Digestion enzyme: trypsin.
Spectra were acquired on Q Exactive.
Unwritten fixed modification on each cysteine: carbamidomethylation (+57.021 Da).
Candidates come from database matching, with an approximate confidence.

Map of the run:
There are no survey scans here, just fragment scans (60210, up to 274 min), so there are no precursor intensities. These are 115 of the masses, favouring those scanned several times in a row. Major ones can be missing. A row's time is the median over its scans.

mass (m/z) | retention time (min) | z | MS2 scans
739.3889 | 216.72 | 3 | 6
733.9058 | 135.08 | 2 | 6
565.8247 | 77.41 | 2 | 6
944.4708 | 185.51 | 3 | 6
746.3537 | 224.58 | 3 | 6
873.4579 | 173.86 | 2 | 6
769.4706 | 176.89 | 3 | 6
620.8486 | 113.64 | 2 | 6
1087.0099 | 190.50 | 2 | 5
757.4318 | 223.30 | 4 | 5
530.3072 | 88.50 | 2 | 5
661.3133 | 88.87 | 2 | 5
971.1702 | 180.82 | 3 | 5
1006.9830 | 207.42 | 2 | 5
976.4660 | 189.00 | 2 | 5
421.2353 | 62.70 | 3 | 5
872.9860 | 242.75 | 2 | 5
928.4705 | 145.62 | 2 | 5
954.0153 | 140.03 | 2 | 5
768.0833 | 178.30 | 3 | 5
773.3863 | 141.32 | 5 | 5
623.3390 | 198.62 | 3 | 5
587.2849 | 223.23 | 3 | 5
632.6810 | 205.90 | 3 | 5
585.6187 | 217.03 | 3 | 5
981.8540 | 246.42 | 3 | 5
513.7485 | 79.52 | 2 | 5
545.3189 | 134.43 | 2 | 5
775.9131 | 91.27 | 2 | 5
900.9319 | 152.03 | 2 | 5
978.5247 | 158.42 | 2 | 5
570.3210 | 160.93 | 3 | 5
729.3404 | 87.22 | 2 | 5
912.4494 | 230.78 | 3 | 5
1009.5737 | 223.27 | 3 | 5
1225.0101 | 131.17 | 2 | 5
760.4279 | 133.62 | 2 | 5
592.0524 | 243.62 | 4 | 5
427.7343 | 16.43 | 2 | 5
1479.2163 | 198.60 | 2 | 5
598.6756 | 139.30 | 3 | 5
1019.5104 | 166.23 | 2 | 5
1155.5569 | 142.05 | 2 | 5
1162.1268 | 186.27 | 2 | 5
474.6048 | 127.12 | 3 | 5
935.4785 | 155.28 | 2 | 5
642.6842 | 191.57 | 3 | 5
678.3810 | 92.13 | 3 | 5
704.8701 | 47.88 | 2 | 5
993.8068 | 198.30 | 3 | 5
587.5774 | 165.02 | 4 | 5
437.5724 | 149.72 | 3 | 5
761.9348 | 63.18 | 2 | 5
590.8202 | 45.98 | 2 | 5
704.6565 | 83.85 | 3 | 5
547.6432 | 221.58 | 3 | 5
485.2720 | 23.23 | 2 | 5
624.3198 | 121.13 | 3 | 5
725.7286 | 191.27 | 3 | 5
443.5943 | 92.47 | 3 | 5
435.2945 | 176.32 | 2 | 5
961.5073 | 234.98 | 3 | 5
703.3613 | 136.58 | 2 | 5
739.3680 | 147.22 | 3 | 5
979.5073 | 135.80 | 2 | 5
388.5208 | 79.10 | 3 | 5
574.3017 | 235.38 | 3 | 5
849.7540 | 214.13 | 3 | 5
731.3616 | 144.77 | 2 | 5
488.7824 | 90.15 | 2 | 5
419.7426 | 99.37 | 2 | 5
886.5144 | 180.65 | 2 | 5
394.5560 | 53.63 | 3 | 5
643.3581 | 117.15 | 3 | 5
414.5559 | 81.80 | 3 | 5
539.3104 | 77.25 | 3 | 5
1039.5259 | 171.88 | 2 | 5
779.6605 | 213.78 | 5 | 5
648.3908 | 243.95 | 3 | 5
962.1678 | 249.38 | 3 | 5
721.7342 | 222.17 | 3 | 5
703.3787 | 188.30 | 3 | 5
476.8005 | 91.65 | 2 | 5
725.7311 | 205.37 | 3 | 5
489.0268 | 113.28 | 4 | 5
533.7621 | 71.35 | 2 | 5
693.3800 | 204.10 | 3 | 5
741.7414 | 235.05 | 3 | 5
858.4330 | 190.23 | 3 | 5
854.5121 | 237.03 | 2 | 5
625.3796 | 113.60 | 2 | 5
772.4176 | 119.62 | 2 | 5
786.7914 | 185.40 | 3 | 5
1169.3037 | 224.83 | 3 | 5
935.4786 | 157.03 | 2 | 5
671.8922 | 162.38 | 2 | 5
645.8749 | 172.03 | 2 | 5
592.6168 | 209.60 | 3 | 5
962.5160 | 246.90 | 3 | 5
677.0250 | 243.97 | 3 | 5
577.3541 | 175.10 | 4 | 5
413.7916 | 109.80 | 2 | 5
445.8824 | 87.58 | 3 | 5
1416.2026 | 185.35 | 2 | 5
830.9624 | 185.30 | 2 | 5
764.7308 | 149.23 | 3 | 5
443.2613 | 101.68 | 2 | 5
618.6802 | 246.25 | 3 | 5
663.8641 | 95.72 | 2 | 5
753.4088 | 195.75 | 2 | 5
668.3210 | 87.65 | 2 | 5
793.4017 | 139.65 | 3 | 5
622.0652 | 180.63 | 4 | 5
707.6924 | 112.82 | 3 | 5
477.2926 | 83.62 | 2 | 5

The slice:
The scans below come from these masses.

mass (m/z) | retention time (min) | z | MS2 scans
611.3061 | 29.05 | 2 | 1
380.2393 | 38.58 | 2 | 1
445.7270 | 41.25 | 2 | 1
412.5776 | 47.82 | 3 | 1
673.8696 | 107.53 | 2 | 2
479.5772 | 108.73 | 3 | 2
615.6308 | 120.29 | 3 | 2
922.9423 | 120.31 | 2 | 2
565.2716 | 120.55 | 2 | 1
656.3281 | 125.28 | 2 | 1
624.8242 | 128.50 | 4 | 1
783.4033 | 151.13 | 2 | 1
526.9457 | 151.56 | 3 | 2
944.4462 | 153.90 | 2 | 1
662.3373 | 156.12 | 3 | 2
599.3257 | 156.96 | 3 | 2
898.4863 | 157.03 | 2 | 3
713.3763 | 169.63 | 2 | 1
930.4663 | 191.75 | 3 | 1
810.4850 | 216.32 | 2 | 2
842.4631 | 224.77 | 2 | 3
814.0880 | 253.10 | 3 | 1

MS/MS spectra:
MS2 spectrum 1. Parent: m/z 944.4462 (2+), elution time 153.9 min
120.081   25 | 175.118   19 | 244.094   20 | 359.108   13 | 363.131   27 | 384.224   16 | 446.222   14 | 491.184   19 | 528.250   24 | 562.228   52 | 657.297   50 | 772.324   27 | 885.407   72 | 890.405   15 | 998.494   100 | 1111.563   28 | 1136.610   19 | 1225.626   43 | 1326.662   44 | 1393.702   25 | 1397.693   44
Proposed peptides:
1) (+43.01)-GFDQATNIILDESHER (fairly confident, 90%)
Marked peaks: 998.494 [y8] | 885.407 [y7] | 562.228 [b5] | 657.297 [y5] | 1326.662 [y11] | 1397.693 [y12] | 1225.626 [y10] | 1111.563 [y9] | 772.324 [y6] | 363.131 [b3] | 120.081 [Imm-F] | 528.250 [y4] | 244.094 [int(DQ)] | 491.184 [b4] | 175.118 [y1] | 890.405 [b8]

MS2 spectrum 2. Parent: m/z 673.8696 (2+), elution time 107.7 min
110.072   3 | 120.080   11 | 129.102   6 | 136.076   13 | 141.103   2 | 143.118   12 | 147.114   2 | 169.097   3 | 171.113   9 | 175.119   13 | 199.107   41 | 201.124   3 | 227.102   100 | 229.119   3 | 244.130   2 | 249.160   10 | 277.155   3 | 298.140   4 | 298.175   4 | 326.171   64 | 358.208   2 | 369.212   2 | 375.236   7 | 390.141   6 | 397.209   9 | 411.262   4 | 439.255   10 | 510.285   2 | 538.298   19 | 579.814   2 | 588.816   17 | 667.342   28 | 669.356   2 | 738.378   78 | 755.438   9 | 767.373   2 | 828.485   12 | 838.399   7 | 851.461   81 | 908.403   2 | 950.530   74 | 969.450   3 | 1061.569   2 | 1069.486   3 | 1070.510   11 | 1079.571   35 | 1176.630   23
Proposed peptides:
1) VAPEVIAEYTVR (confident, 99%)
Marked peaks: 227.102 [int(PE)] | 851.461 [y7] | 738.378 [y6] | 950.530 [y8] | 326.171 [int(PEV)] | 199.107 [int(PE-CO)] | 1079.571 [y9] | 667.342 [y5] | 1176.630 [y10] | 538.298 [y4] | 588.816 [y10++] | 175.119 [y1] | 136.076 [Imm-Y] | 143.118 [a2] | 439.255 [int(PEVI)] | 171.113 [b2] | 397.209 [b4] | 375.236 [y3] | 298.140 [int(APE)] | 201.124 [int(TV)] | 229.119 [int(EV)] | 169.097 [int(AP)] | 1061.569 [y9-H2O] | 369.212 [a4] | 358.208 [y3-NH3] | 579.814 [y10-H2O++] | 141.103 [int(AP-CO)]

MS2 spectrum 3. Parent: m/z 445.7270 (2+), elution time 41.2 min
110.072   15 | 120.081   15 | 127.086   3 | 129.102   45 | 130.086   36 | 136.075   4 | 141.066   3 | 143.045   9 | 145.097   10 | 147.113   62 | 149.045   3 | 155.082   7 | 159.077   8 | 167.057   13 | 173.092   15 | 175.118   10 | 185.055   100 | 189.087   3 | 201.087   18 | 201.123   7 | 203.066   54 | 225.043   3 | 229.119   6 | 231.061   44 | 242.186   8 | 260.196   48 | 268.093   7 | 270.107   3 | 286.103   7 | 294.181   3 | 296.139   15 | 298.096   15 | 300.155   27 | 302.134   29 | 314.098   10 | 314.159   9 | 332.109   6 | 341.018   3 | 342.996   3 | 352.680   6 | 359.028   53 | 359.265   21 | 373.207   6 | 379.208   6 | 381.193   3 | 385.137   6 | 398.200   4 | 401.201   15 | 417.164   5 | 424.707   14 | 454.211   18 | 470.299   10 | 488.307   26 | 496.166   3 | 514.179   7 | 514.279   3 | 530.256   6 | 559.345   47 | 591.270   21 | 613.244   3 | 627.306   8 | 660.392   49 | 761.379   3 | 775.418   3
Proposed peptides:
1) DDTAEVLK (confident, 99%)
Marked peaks: 147.113 [y1] | 203.066 [a2] | 660.392 [y6] | 260.196 [y2] | 559.345 [y5] | 129.102 [y1-H2O] | 231.061 [b2] | 130.086 [y1-NH3] | 302.134 [int(TAE)] | 300.155 [int(AEV)] | 488.307 [y4] | 359.265 [y3] | 201.087 [int(AE)] | 173.092 [int(TA)] | 401.201 [int(TAEV)] | 470.299 [y4-H2O] | 145.097 [int(TA-CO)] | 314.098 [b3-H2O] | 242.186 [y2-H2O] | 514.179 [b5-H2O] | 155.082 [int(TA-H2O)] | 201.123 [int(EV-CO)] | 229.119 [int(EV)] | 385.137 [b4-H2O] | 379.208 [y7-H2O++] | 332.109 [b3] | 417.164 [int(DTAE)] | 775.418 [y7] | 613.244 [b6-H2O]

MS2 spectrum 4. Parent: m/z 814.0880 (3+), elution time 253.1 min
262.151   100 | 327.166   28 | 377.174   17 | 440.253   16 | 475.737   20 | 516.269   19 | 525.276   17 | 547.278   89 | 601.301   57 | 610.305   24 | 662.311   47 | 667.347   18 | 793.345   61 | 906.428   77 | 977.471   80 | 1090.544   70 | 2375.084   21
Proposed peptides:
1) QEQIHNSIVSTLLALMDGLDSR (fairly confident, 90%)
Marked peaks: 262.151 [y2] | 547.278 [y5] | 977.471 [y9] | 906.428 [y8] | 1090.544 [y10] | 793.345 [y7] | 662.311 [y6] | 610.305 [b11-H2O++] | 475.737 [b8++] | 516.269 [b9-H2O++] | 667.347 [b12-NH3++] | 377.174 [y3] | 525.276 [b9++]

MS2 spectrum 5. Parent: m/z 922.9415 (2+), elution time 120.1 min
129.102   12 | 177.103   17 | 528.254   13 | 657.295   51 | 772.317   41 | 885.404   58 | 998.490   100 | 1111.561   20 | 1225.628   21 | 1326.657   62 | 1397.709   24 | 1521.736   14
Against scan 1, this peptide measures about 43.01 Da lighter. Shared peaks include scan 1's y5, y6, y7, y8, y9, y10, y11 and y12.
Proposed peptides:
1) GFDQATNIILDESHER (confident, 99%)
Marked peaks: 998.490 [y8] | 1326.657 [y11] | 885.404 [y7] | 657.295 [y5] | 772.317 [y6] | 1397.709 [y12] | 1225.628 [y10] | 1111.561 [y9] | 177.103 [a2] | 528.254 [y4]

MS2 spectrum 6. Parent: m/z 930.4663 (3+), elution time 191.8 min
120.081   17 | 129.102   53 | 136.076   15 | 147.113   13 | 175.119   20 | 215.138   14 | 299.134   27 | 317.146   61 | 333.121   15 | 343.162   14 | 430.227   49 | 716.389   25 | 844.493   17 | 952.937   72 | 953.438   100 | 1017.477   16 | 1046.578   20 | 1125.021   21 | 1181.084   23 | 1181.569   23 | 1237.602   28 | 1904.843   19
Proposed peptides: no reliable match

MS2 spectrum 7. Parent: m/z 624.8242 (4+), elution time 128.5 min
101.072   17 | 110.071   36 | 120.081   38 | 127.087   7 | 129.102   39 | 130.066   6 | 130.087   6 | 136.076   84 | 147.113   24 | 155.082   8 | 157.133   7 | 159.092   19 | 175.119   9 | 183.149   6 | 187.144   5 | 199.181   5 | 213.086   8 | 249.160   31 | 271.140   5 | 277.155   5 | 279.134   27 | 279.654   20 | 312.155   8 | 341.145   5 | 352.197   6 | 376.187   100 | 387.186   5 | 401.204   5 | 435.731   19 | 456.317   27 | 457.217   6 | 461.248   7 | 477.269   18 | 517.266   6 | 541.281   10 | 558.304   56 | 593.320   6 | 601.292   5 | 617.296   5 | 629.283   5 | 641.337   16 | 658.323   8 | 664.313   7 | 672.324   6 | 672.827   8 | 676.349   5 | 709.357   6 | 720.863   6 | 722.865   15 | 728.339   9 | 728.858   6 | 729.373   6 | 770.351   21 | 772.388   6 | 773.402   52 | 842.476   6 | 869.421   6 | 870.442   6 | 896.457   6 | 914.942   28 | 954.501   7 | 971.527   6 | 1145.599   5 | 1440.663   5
Proposed peptides:
1) GYVHGDVKPENFLLGPIGTPEEK (fairly confident, 90%)
Marked peaks: 136.076 [Imm-Y] | 773.402 [y7] | 129.102 [y1-H2O] | 120.081 [Imm-F] | 110.071 [Imm-H] | 147.113 [y1] | 435.731 [y8++] | 728.339 [b7] | 672.827 [b12++ isotope] | 672.324 [b12++] | 870.442 [y8] | 728.858 [b13++] | 772.388 [y14++] | 130.087 [y1-NH3] | 130.066 [y2-NH3++] | 457.217 [b4] | 387.186 [y3-H2O] | 601.292 [int(PENFL)] | 341.145 [int(PEN)]

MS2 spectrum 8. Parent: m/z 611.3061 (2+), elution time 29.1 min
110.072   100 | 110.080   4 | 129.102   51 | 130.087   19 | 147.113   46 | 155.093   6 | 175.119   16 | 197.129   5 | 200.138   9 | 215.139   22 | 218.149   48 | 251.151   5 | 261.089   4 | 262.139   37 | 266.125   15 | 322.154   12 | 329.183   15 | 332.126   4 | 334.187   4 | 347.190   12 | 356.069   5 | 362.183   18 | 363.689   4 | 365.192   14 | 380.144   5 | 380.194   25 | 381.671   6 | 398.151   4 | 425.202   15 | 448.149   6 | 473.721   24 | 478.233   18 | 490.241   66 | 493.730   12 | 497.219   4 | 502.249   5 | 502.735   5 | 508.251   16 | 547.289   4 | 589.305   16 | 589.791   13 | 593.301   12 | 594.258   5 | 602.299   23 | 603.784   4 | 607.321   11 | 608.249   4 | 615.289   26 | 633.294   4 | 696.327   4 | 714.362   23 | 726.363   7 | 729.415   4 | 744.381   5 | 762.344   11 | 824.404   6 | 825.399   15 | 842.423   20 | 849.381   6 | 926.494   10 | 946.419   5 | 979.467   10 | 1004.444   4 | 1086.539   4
Proposed peptides:
1) ELHQVHMEAK (confident, 99%)
Marked peaks: 110.072 [Imm-H] | 490.241 [y8++] | 129.102 [y1-H2O] | 218.149 [y2] | 147.113 [y1] | 615.289 [y5] | 380.194 [b3] | 714.362 [y6] | 602.299 [prec-H2O++] | 215.139 [a2] | 842.423 [y7] | 130.087 [y1-NH3] | 478.233 [y4] | 362.183 [b3-H2O] | 508.251 [b4] | 589.305 [b5-H2O] | 825.399 [y7-NH3] | 266.125 [int(HQ)] | 329.183 [y3-H2O] | 365.192 [int(HQV)] | 493.730 [b8-H2O++] | 347.190 [y3] | 607.321 [b5] | 979.467 [y8] | 200.138 [y2-H2O] | 726.363 [b6-H2O] | 824.404 [y7-H2O] | 502.249 [int(HQVH)] | 502.735 [b8++] | 744.381 [b6] | 251.151 [int(LH)] | 363.689 [b6-H2O++] | 398.151 [int(HME)] | 332.126 [int(MEA)] | 497.219 [int(VHME)] | 1004.444 [b8] | 261.089 [int(ME)]

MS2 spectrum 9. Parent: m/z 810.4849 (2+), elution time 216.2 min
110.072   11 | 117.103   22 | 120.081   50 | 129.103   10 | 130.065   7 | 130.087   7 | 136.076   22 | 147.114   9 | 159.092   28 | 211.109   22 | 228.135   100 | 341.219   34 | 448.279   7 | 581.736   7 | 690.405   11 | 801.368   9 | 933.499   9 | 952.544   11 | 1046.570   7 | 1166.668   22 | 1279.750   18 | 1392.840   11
Proposed peptides:
1) VQILTLYVLETLSK (confident, 99%)
Marked peaks: 228.135 [b2] | 341.219 [b3] | 211.109 [b2-NH3] | 136.076 [Imm-Y] | 1166.668 [y10] | 1279.750 [y11] | 952.544 [y8] | 690.405 [y6] | 1392.840 [y12] | 129.103 [y1-H2O] | 147.114 [y1] | 448.279 [y4] | 130.087 [y1-NH3]

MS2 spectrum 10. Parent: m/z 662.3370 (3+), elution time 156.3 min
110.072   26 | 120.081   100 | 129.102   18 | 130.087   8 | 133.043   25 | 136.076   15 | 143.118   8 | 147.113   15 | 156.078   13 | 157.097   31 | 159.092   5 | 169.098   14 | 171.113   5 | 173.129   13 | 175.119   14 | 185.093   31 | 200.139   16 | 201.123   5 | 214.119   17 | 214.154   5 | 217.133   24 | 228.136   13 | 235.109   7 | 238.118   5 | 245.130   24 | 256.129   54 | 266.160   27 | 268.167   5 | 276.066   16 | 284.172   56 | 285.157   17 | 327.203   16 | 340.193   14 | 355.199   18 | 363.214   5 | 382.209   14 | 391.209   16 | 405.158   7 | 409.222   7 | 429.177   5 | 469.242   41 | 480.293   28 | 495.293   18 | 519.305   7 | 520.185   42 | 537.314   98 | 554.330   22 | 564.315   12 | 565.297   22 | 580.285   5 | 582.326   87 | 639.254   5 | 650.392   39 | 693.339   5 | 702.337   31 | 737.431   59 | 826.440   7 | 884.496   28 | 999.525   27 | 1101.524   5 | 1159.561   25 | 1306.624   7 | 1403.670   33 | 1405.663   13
Proposed peptides:
1) SPAVNIPFCDFSIGPVHK (confident, 98%)
Marked peaks: 120.081 [Imm-F] | 537.314 [y5] | 582.326 [b6] | 737.431 [y7] | 284.172 [y2] | 256.129 [b3] | 520.185 [int(PFCD)] | 469.242 [b5] | 650.392 [y6] | 1403.670 [y12] | 157.097 [a2] | 185.093 [b2] | 702.337 [y12++] | 884.496 [y8] | 480.293 [y4] | 266.160 [y2-H2O] | 999.525 [y9] | 110.072 [Imm-H] | 133.043 [Imm-C(cam)] | 1159.561 [y10] | 245.130 [int(PF)] | 217.133 [int(PF-CO)] | 554.330 [a6] | 565.297 [b6-NH3] | 129.102 [y1-H2O] | 355.199 [b4] | 495.293 [int(PAVNI)] | 214.119 [int(VN)] | 285.157 [int(AVN)] | 391.209 [int(GPVH)] | 276.066 [int(CD)] | 327.203 [a4] | 147.113 [y1] | 382.209 [int(PAVN)] | 169.098 [int(PA)] | 173.129 [int(SI-CO)] | 228.136 [a3] | 564.315 [b6-H2O] | 143.118 [int(AV-CO)] | 130.087 [y1-NH3] | 826.440 [b8] | 405.158 [int(PFC)] | 1306.624 [y11] | 235.109 [int(FS)] | 268.167 [int(PAV)] | 693.339 [y12-H2O++] | 580.285 [y10++] | 238.118 [b3-H2O] | 201.123 [int(SI)] | 171.113 [int(AV)]

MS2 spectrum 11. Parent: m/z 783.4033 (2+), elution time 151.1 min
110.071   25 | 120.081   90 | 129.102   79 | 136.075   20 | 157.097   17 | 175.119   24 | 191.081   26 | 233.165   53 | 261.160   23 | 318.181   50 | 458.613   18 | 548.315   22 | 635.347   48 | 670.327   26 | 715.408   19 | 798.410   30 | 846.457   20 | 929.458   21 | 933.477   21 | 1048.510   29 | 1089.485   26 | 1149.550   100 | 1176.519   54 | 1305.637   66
Proposed peptides:
1) LFGVTDSQIDIAMR (confident, 99%)
Marked peaks: 1149.550 [y10] | 120.081 [Imm-F] | 129.102 [int(GV-CO)] | 1305.637 [y12] | 233.165 [a2] | 318.181 [b3] | 1048.510 [y9] | 175.119 [y1] | 261.160 [b2] | 933.477 [y8] | 846.457 [y7] | 157.097 [int(GV)]

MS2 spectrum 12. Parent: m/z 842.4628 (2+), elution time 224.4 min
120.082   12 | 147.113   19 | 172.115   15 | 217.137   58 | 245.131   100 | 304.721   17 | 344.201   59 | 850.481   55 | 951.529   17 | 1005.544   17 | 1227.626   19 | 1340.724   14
Proposed peptides:
1) MLVLFETPAGFALFK (fairly confident, 90%)
Marked peaks: 245.131 [b2] | 344.201 [b3] | 217.137 [a2] | 850.481 [y8] | 147.113 [y1] | 1227.626 [y11] | 951.529 [y9] | 1340.724 [y12] | 120.082 [Imm-F]

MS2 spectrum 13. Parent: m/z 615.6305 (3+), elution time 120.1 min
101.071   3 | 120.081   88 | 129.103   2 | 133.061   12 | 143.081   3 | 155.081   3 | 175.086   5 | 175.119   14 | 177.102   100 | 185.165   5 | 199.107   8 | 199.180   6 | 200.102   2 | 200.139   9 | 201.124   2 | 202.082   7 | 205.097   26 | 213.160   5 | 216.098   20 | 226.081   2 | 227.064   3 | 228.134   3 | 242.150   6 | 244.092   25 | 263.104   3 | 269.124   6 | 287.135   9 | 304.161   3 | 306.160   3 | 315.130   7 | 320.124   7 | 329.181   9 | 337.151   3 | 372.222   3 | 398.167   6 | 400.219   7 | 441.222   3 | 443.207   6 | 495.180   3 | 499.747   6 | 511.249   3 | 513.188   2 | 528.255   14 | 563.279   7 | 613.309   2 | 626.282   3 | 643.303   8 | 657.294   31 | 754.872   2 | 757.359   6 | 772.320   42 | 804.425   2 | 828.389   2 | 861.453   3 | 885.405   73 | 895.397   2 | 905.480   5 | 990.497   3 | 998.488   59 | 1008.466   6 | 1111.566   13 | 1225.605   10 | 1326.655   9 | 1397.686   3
Same neutral mass as scan 5, at another charge and at about the same time. Shared peaks include that scan's y4, y5, y6, y7, y8, y9, y10 and y11.
Proposed peptides:
1) GFDQATNIILDESHER (confident, 99%)
Marked peaks: 177.102 [a2] | 120.081 [Imm-F] | 885.405 [y7] | 998.488 [y8] | 772.320 [y6] | 657.294 [y5] | 205.097 [b2] | 244.092 [int(DQ)] | 216.098 [int(TN)] | 528.255 [y4] | 175.119 [y1] | 1111.566 [y9] | 1225.605 [y10] | 329.181 [int(TNI)] | 200.139 [int(NI-CO)] | 1326.655 [y11] | 287.135 [y2-NH3] | 400.219 [int(ATNI)] | 315.130 [int(DQA)] | 320.124 [b3] | 499.747 [y8++] | 443.207 [y7++] | 441.222 [y3] | 263.104 [int(FD)] | 228.134 [int(NI)] | 304.161 [y2] | 101.071 [Imm-Q] | 754.872 [y13-NH3++] | 613.309 [y10++] | 200.102 [int(QA)]

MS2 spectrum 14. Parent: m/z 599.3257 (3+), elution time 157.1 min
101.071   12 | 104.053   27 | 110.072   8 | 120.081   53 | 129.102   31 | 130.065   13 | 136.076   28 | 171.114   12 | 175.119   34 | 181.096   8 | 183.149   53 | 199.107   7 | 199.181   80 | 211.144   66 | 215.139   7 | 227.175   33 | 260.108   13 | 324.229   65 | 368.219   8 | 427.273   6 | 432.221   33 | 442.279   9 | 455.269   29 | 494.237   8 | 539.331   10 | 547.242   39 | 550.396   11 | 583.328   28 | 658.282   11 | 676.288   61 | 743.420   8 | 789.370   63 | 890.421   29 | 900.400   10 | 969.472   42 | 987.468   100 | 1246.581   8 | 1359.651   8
Proposed peptides:
1) ILPLLMQPTLEDQER (tentative, 50%)
2) ILPLLMQPTIEDQER (tentative, 50%)
Marked peaks (top candidate): 987.468 [y8] | 199.181 [a2] | 211.144 [int(LP)] | 324.229 [b3] | 789.370 [y6] | 676.288 [y5] | 183.149 [int(LP-CO)] | 969.472 [y8-H2O] | 547.242 [y4] | 175.119 [y1] | 227.175 [b2] | 432.221 [y3] | 890.421 [y7] | 455.269 [int(PLLM)] | 583.328 [int(PLLMQ)] | 104.053 [Imm-M] | 260.108 [int(MQ)] | 171.114 [int(PT-CO)] | 101.071 [Imm-Q] | 550.396 [b5] | 658.282 [y5-H2O] | 494.237 [y8++] | 1246.581 [y10] | 181.096 [int(PT-H2O)] | 1359.651 [y11] | 199.107 [int(PT)] | 215.139 [int(TL)]

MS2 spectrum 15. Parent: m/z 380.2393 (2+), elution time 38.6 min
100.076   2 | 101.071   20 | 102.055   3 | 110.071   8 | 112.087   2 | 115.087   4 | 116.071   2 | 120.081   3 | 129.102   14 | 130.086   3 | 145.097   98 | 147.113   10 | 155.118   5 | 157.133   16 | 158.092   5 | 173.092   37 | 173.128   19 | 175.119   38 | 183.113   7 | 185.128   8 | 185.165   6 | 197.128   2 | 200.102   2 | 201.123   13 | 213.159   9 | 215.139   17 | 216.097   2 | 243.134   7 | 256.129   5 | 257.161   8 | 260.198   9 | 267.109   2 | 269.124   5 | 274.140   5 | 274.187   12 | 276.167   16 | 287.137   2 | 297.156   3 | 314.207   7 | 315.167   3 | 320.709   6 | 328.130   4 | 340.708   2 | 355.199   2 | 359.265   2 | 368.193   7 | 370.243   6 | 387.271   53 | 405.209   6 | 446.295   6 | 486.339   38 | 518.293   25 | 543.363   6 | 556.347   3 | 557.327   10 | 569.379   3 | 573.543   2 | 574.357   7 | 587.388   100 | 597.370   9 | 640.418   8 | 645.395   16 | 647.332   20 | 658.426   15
Proposed peptides:
1) TATVLVR (confident, 99%)
Marked peaks: 587.388 [y5] | 145.097 [a2] | 387.271 [y3] | 175.119 [y1] | 486.339 [y4] | 173.092 [b2] | 173.128 [int(TV-CO)] | 658.426 [y6] | 201.123 [int(TV)] | 274.187 [y2] | 213.159 [int(VL)] | 640.418 [y6-H2O] | 257.161 [y2-NH3] | 183.113 [int(TV-H2O)] | 314.207 [int(TVL)] | 370.243 [y3-NH3] | 320.709 [y6-H2O++] | 185.165 [int(VL-CO)] | 158.092 [y1-NH3] | 274.140 [b3] | 256.129 [b3-H2O] | 569.379 [y5-H2O] | 355.199 [b4-H2O] | 112.087 [Imm-R-NH3]

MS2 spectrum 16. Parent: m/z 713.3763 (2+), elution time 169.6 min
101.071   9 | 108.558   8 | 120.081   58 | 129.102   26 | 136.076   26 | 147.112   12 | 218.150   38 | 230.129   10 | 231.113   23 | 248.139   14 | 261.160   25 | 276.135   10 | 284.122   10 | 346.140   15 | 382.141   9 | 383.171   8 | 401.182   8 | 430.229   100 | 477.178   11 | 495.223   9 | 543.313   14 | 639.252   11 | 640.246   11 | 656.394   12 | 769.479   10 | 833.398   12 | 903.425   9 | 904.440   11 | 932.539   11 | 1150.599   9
Proposed peptides: unknown

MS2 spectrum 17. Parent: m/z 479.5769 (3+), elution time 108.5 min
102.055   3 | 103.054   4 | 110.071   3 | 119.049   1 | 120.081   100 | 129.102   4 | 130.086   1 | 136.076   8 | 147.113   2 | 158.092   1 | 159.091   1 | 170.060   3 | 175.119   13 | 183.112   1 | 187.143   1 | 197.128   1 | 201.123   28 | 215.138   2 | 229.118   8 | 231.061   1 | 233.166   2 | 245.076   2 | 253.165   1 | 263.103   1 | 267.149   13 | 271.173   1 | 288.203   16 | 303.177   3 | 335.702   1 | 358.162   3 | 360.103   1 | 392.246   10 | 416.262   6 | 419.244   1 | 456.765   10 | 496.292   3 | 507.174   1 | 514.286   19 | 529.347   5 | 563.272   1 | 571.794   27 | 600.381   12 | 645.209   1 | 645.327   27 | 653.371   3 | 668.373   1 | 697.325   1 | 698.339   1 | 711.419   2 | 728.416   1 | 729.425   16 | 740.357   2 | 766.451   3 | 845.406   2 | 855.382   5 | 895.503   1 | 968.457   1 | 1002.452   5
Proposed peptides:
1) FFDDEIRPD(+14.02)LR (leaning, 70%)
2) FFDDEIR(+14.02)PDLR (doubtful, 15%)
Marked peaks (top candidate): 120.081 [Imm-F] | 645.327 [y10++] | 571.794 [y9++] | 288.203 [y2] | 175.119 [y1] | 267.149 [a2] | 392.246 [y6++] | 456.765 [y7++] | 102.055 [Imm-E] | 496.292 [y4-H2O] | 766.451 [y6-NH3] | 653.371 [y5-NH3] | 358.162 [int(DEI)] | 245.076 [int(DE)] | 507.174 [int(FDDE)] | 895.503 [y7-NH3] | 360.103 [int(DDE)] | 231.061 [int(DD)] | 335.702 [y5++] | 263.103 [int(FD)] | 158.092 [y1-NH3] | 271.173 [y2-NH3]

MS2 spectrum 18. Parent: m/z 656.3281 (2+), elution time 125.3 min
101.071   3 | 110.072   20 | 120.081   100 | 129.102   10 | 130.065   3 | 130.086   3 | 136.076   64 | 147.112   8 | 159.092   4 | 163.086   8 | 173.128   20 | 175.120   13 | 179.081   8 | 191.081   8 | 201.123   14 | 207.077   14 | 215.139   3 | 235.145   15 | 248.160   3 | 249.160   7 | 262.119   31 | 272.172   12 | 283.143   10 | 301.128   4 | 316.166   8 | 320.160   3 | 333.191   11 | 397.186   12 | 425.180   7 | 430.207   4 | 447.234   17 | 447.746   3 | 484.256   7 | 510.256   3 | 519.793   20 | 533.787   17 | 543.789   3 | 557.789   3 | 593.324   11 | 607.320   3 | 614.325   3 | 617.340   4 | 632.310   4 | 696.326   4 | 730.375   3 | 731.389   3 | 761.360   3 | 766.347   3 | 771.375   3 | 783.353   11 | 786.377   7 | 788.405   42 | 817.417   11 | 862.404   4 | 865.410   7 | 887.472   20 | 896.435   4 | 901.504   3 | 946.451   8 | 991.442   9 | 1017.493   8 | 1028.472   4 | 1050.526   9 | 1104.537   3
Proposed peptides:
1) GGFYVGNGINWK (confident, 99%)
Marked peaks: 120.081 [Imm-F] | 136.076 [Imm-Y] | 788.405 [y7] | 262.119 [b3] | 887.472 [y8] | 447.234 [y3] | 397.186 [a4] | 333.191 [y2] | 129.102 [y1-H2O] | 1050.526 [y9] | 316.166 [y2-NH3] | 147.112 [y1] | 425.180 [b4] | 865.410 [b9] | 617.340 [y5] | 159.092 [Imm-W] | 301.128 [int(NW)] | 430.207 [y3-NH3] | 771.375 [y7-NH3] | 731.389 [y6] | 320.160 [int(YVG)] | 130.086 [y1-NH3]

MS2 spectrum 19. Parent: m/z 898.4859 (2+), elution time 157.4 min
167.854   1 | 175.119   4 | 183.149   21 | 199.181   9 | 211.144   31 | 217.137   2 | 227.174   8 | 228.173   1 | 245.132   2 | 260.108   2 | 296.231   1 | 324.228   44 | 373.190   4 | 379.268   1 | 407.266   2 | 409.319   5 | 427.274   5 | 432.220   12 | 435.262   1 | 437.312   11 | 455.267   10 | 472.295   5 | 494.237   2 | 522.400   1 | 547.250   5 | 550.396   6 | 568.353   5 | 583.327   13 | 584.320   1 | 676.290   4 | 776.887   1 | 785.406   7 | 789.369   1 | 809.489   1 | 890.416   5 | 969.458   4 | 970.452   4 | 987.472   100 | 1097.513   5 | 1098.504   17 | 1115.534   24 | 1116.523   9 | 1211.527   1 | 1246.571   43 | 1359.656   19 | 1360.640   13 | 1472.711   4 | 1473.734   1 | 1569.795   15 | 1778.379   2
Proposed peptides:
1) ILPLLMQPTLEDQER (tentative, 50%)
2) ILPLLMQPTIEDQER (tentative, 50%)
Marked peaks (top candidate): 987.472 [y8] | 324.228 [b3] | 1246.571 [y10] | 211.144 [int(LP)] | 1115.534 [y9] | 183.149 [int(LP-CO)] | 1359.656 [y11] | 1098.504 [y9-NH3] | 1569.795 [y13] | 583.327 [int(PLLMQ)] | 432.220 [y3] | 437.312 [b4] | 455.267 [int(PLLM)] | 199.181 [a2] | 227.174 [b2] | 785.406 [y13++] | 550.396 [b5] | 547.250 [y4] | 1097.513 [y9-H2O] | 890.416 [y7] | 409.319 [a4] | 175.119 [y1] | 676.290 [y5] | 970.452 [y8-NH3] | 373.190 [int(LMQ)] | 969.458 [y8-H2O] | 260.108 [int(MQ)] | 217.137 [int(LM-CO)] | 245.132 [int(LM)] | 494.237 [y8++] | 522.400 [a5] | 776.887 [y13-NH3++] | 809.489 [b7] | 789.369 [y6] | 296.231 [a3]

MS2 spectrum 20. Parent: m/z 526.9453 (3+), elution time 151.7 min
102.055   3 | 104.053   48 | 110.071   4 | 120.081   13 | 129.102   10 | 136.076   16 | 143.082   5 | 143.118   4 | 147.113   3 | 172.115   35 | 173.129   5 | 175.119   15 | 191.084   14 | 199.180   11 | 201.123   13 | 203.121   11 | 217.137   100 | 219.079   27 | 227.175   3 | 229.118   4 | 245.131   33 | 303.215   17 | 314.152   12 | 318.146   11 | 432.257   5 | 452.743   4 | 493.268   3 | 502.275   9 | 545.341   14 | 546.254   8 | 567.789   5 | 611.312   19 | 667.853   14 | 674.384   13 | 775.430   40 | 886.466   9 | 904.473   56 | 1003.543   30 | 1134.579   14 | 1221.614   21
Proposed peptides:
1) MLIAM(+15.99)VETELEKR (confident, 99%)
Marked peaks: 217.137 [a2] | 904.473 [y7] | 104.053 [Imm-M] | 775.430 [y6] | 245.131 [b2] | 1003.543 [y8] | 219.079 [int(AM(+15.99))] | 1221.614 [y10] | 611.312 [y10++] | 303.215 [y2] | 175.119 [y1] | 191.084 [int(AM(+15.99)-CO)] | 545.341 [y4] | 667.853 [y11++] | 674.384 [y5] | 201.123 [int(VE-CO)] | 199.180 [int(LI-CO)] | 318.146 [int(AM(+15.99)V)] | 886.466 [y7-H2O] | 502.275 [y8++] | 432.257 [y3] | 229.118 [int(VE)] | 452.743 [y7++] | 102.055 [Imm-E] | 493.268 [y8-H2O++] | 227.175 [int(LI)]

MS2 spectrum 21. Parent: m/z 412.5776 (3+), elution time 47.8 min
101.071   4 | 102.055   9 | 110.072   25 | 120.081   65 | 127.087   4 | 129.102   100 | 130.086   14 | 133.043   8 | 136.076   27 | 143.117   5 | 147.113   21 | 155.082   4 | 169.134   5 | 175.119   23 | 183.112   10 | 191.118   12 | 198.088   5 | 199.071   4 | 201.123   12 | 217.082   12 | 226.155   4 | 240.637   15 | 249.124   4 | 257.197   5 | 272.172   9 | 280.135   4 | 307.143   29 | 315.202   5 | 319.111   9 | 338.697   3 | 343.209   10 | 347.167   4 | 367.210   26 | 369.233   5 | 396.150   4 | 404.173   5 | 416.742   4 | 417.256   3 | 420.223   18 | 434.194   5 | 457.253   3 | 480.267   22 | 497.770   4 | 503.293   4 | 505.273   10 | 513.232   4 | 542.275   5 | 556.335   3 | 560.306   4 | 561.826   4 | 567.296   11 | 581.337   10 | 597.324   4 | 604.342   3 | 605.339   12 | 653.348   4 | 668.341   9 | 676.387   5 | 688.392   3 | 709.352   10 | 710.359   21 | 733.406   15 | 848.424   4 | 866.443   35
Proposed peptides:
1) LKKPTTFICK (tentative, 50%)
2) LKKPTTFLCK (tentative, 50%)
Marked peaks (top candidate): 129.102 [y1-H2O] | 120.081 [Imm-F] | 866.443 [y7] | 307.143 [y2] | 147.113 [y1] | 420.223 [y3] | 130.086 [y1-NH3] | 567.296 [y4] | 668.341 [y5] | 133.043 [Imm-C(cam)] | 497.770 [y8++] | 848.424 [y7-H2O] | 561.826 [y9++] | 560.306 [int(PTTFI)]

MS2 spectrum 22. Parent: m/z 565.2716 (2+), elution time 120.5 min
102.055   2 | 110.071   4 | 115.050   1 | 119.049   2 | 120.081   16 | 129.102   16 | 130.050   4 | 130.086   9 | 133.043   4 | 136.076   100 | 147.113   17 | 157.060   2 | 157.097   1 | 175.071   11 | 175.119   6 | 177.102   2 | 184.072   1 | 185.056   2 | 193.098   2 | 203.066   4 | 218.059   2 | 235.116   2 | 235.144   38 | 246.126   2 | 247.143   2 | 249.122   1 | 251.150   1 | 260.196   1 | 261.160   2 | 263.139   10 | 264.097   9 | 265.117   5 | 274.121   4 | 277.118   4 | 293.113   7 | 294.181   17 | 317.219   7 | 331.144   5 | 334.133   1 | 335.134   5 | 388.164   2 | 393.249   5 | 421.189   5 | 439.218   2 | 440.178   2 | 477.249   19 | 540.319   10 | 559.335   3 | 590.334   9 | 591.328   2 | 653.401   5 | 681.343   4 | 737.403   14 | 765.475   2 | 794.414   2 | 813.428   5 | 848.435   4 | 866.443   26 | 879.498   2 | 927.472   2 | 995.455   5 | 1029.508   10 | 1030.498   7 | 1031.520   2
Proposed peptides:
1) DSNCIFVFK (confident, 99%)
Marked peaks: 294.181 [y2] | 147.113 [y1] | 120.081 [Imm-F] | 129.102 [y1-H2O] | 175.071 [a2] | 540.319 [y4] | 130.086 [y1-NH3] | 813.428 [y6] | 653.401 [y5] | 421.189 [int(CIF)] | 393.249 [y3] | 133.043 [Imm-C(cam)] | 203.066 [b2] | 927.472 [y7] | 388.164 [int(NCI)] | 185.056 [b2-H2O]

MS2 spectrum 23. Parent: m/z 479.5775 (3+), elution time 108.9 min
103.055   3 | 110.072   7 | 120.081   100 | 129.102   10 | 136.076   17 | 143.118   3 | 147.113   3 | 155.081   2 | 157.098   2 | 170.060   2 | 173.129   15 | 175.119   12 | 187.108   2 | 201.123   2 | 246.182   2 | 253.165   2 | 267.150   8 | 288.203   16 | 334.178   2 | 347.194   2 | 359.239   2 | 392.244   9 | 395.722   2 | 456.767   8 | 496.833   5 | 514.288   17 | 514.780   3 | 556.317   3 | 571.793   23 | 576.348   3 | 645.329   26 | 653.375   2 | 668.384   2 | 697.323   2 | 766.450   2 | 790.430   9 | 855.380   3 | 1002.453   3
Proposed peptides:
1) FFDDEIRPD(+14.02)LR (tentative, 55%)
2) FFDDEIR(+14.02)PDLR (doubtful, 35%)
Marked peaks (top candidate): 120.081 [Imm-F] | 645.329 [y10++] | 571.793 [y9++] | 288.203 [y2] | 175.119 [y1] | 392.244 [y6++] | 456.767 [y7++] | 267.150 [a2] | 653.375 [y5-NH3] | 766.450 [y6-NH3]

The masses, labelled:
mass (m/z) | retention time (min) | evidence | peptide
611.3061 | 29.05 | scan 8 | ELHQVHMEAK
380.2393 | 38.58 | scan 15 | TATVLVR
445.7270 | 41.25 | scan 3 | DDTAEVLK
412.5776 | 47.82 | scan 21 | LKKPTTFICK (I or L uncertain)
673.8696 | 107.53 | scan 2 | VAPEVIAEYTVR
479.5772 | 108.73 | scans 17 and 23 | FFDDEIRPD(+14.02)LR (site uncertain)
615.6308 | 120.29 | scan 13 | GFDQATNIILDESHER
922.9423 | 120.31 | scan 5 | GFDQATNIILDESHER
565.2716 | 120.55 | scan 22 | DSNCIFVFK
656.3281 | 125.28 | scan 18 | GGFYVGNGINWK
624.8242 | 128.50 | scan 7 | GYVHGDVKPENFLLGPIGTPEEK
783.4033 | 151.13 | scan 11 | LFGVTDSQIDIAMR
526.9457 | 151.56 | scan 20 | MLIAM(+15.99)VETELEKR
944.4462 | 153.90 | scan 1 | (+43.01)-GFDQATNIILDESHER
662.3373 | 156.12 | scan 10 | SPAVNIPFCDFSIGPVHK
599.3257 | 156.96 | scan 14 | ILPLLMQPTLEDQER (I or L uncertain)
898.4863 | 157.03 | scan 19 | ILPLLMQPTLEDQER (I or L uncertain)
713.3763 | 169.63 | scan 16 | unknown
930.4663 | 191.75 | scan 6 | unknown
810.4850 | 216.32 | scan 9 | VQILTLYVLETLSK
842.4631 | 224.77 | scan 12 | MLVLFETPAGFALFK
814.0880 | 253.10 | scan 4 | QEQIHNSIVSTLLALMDGLDSR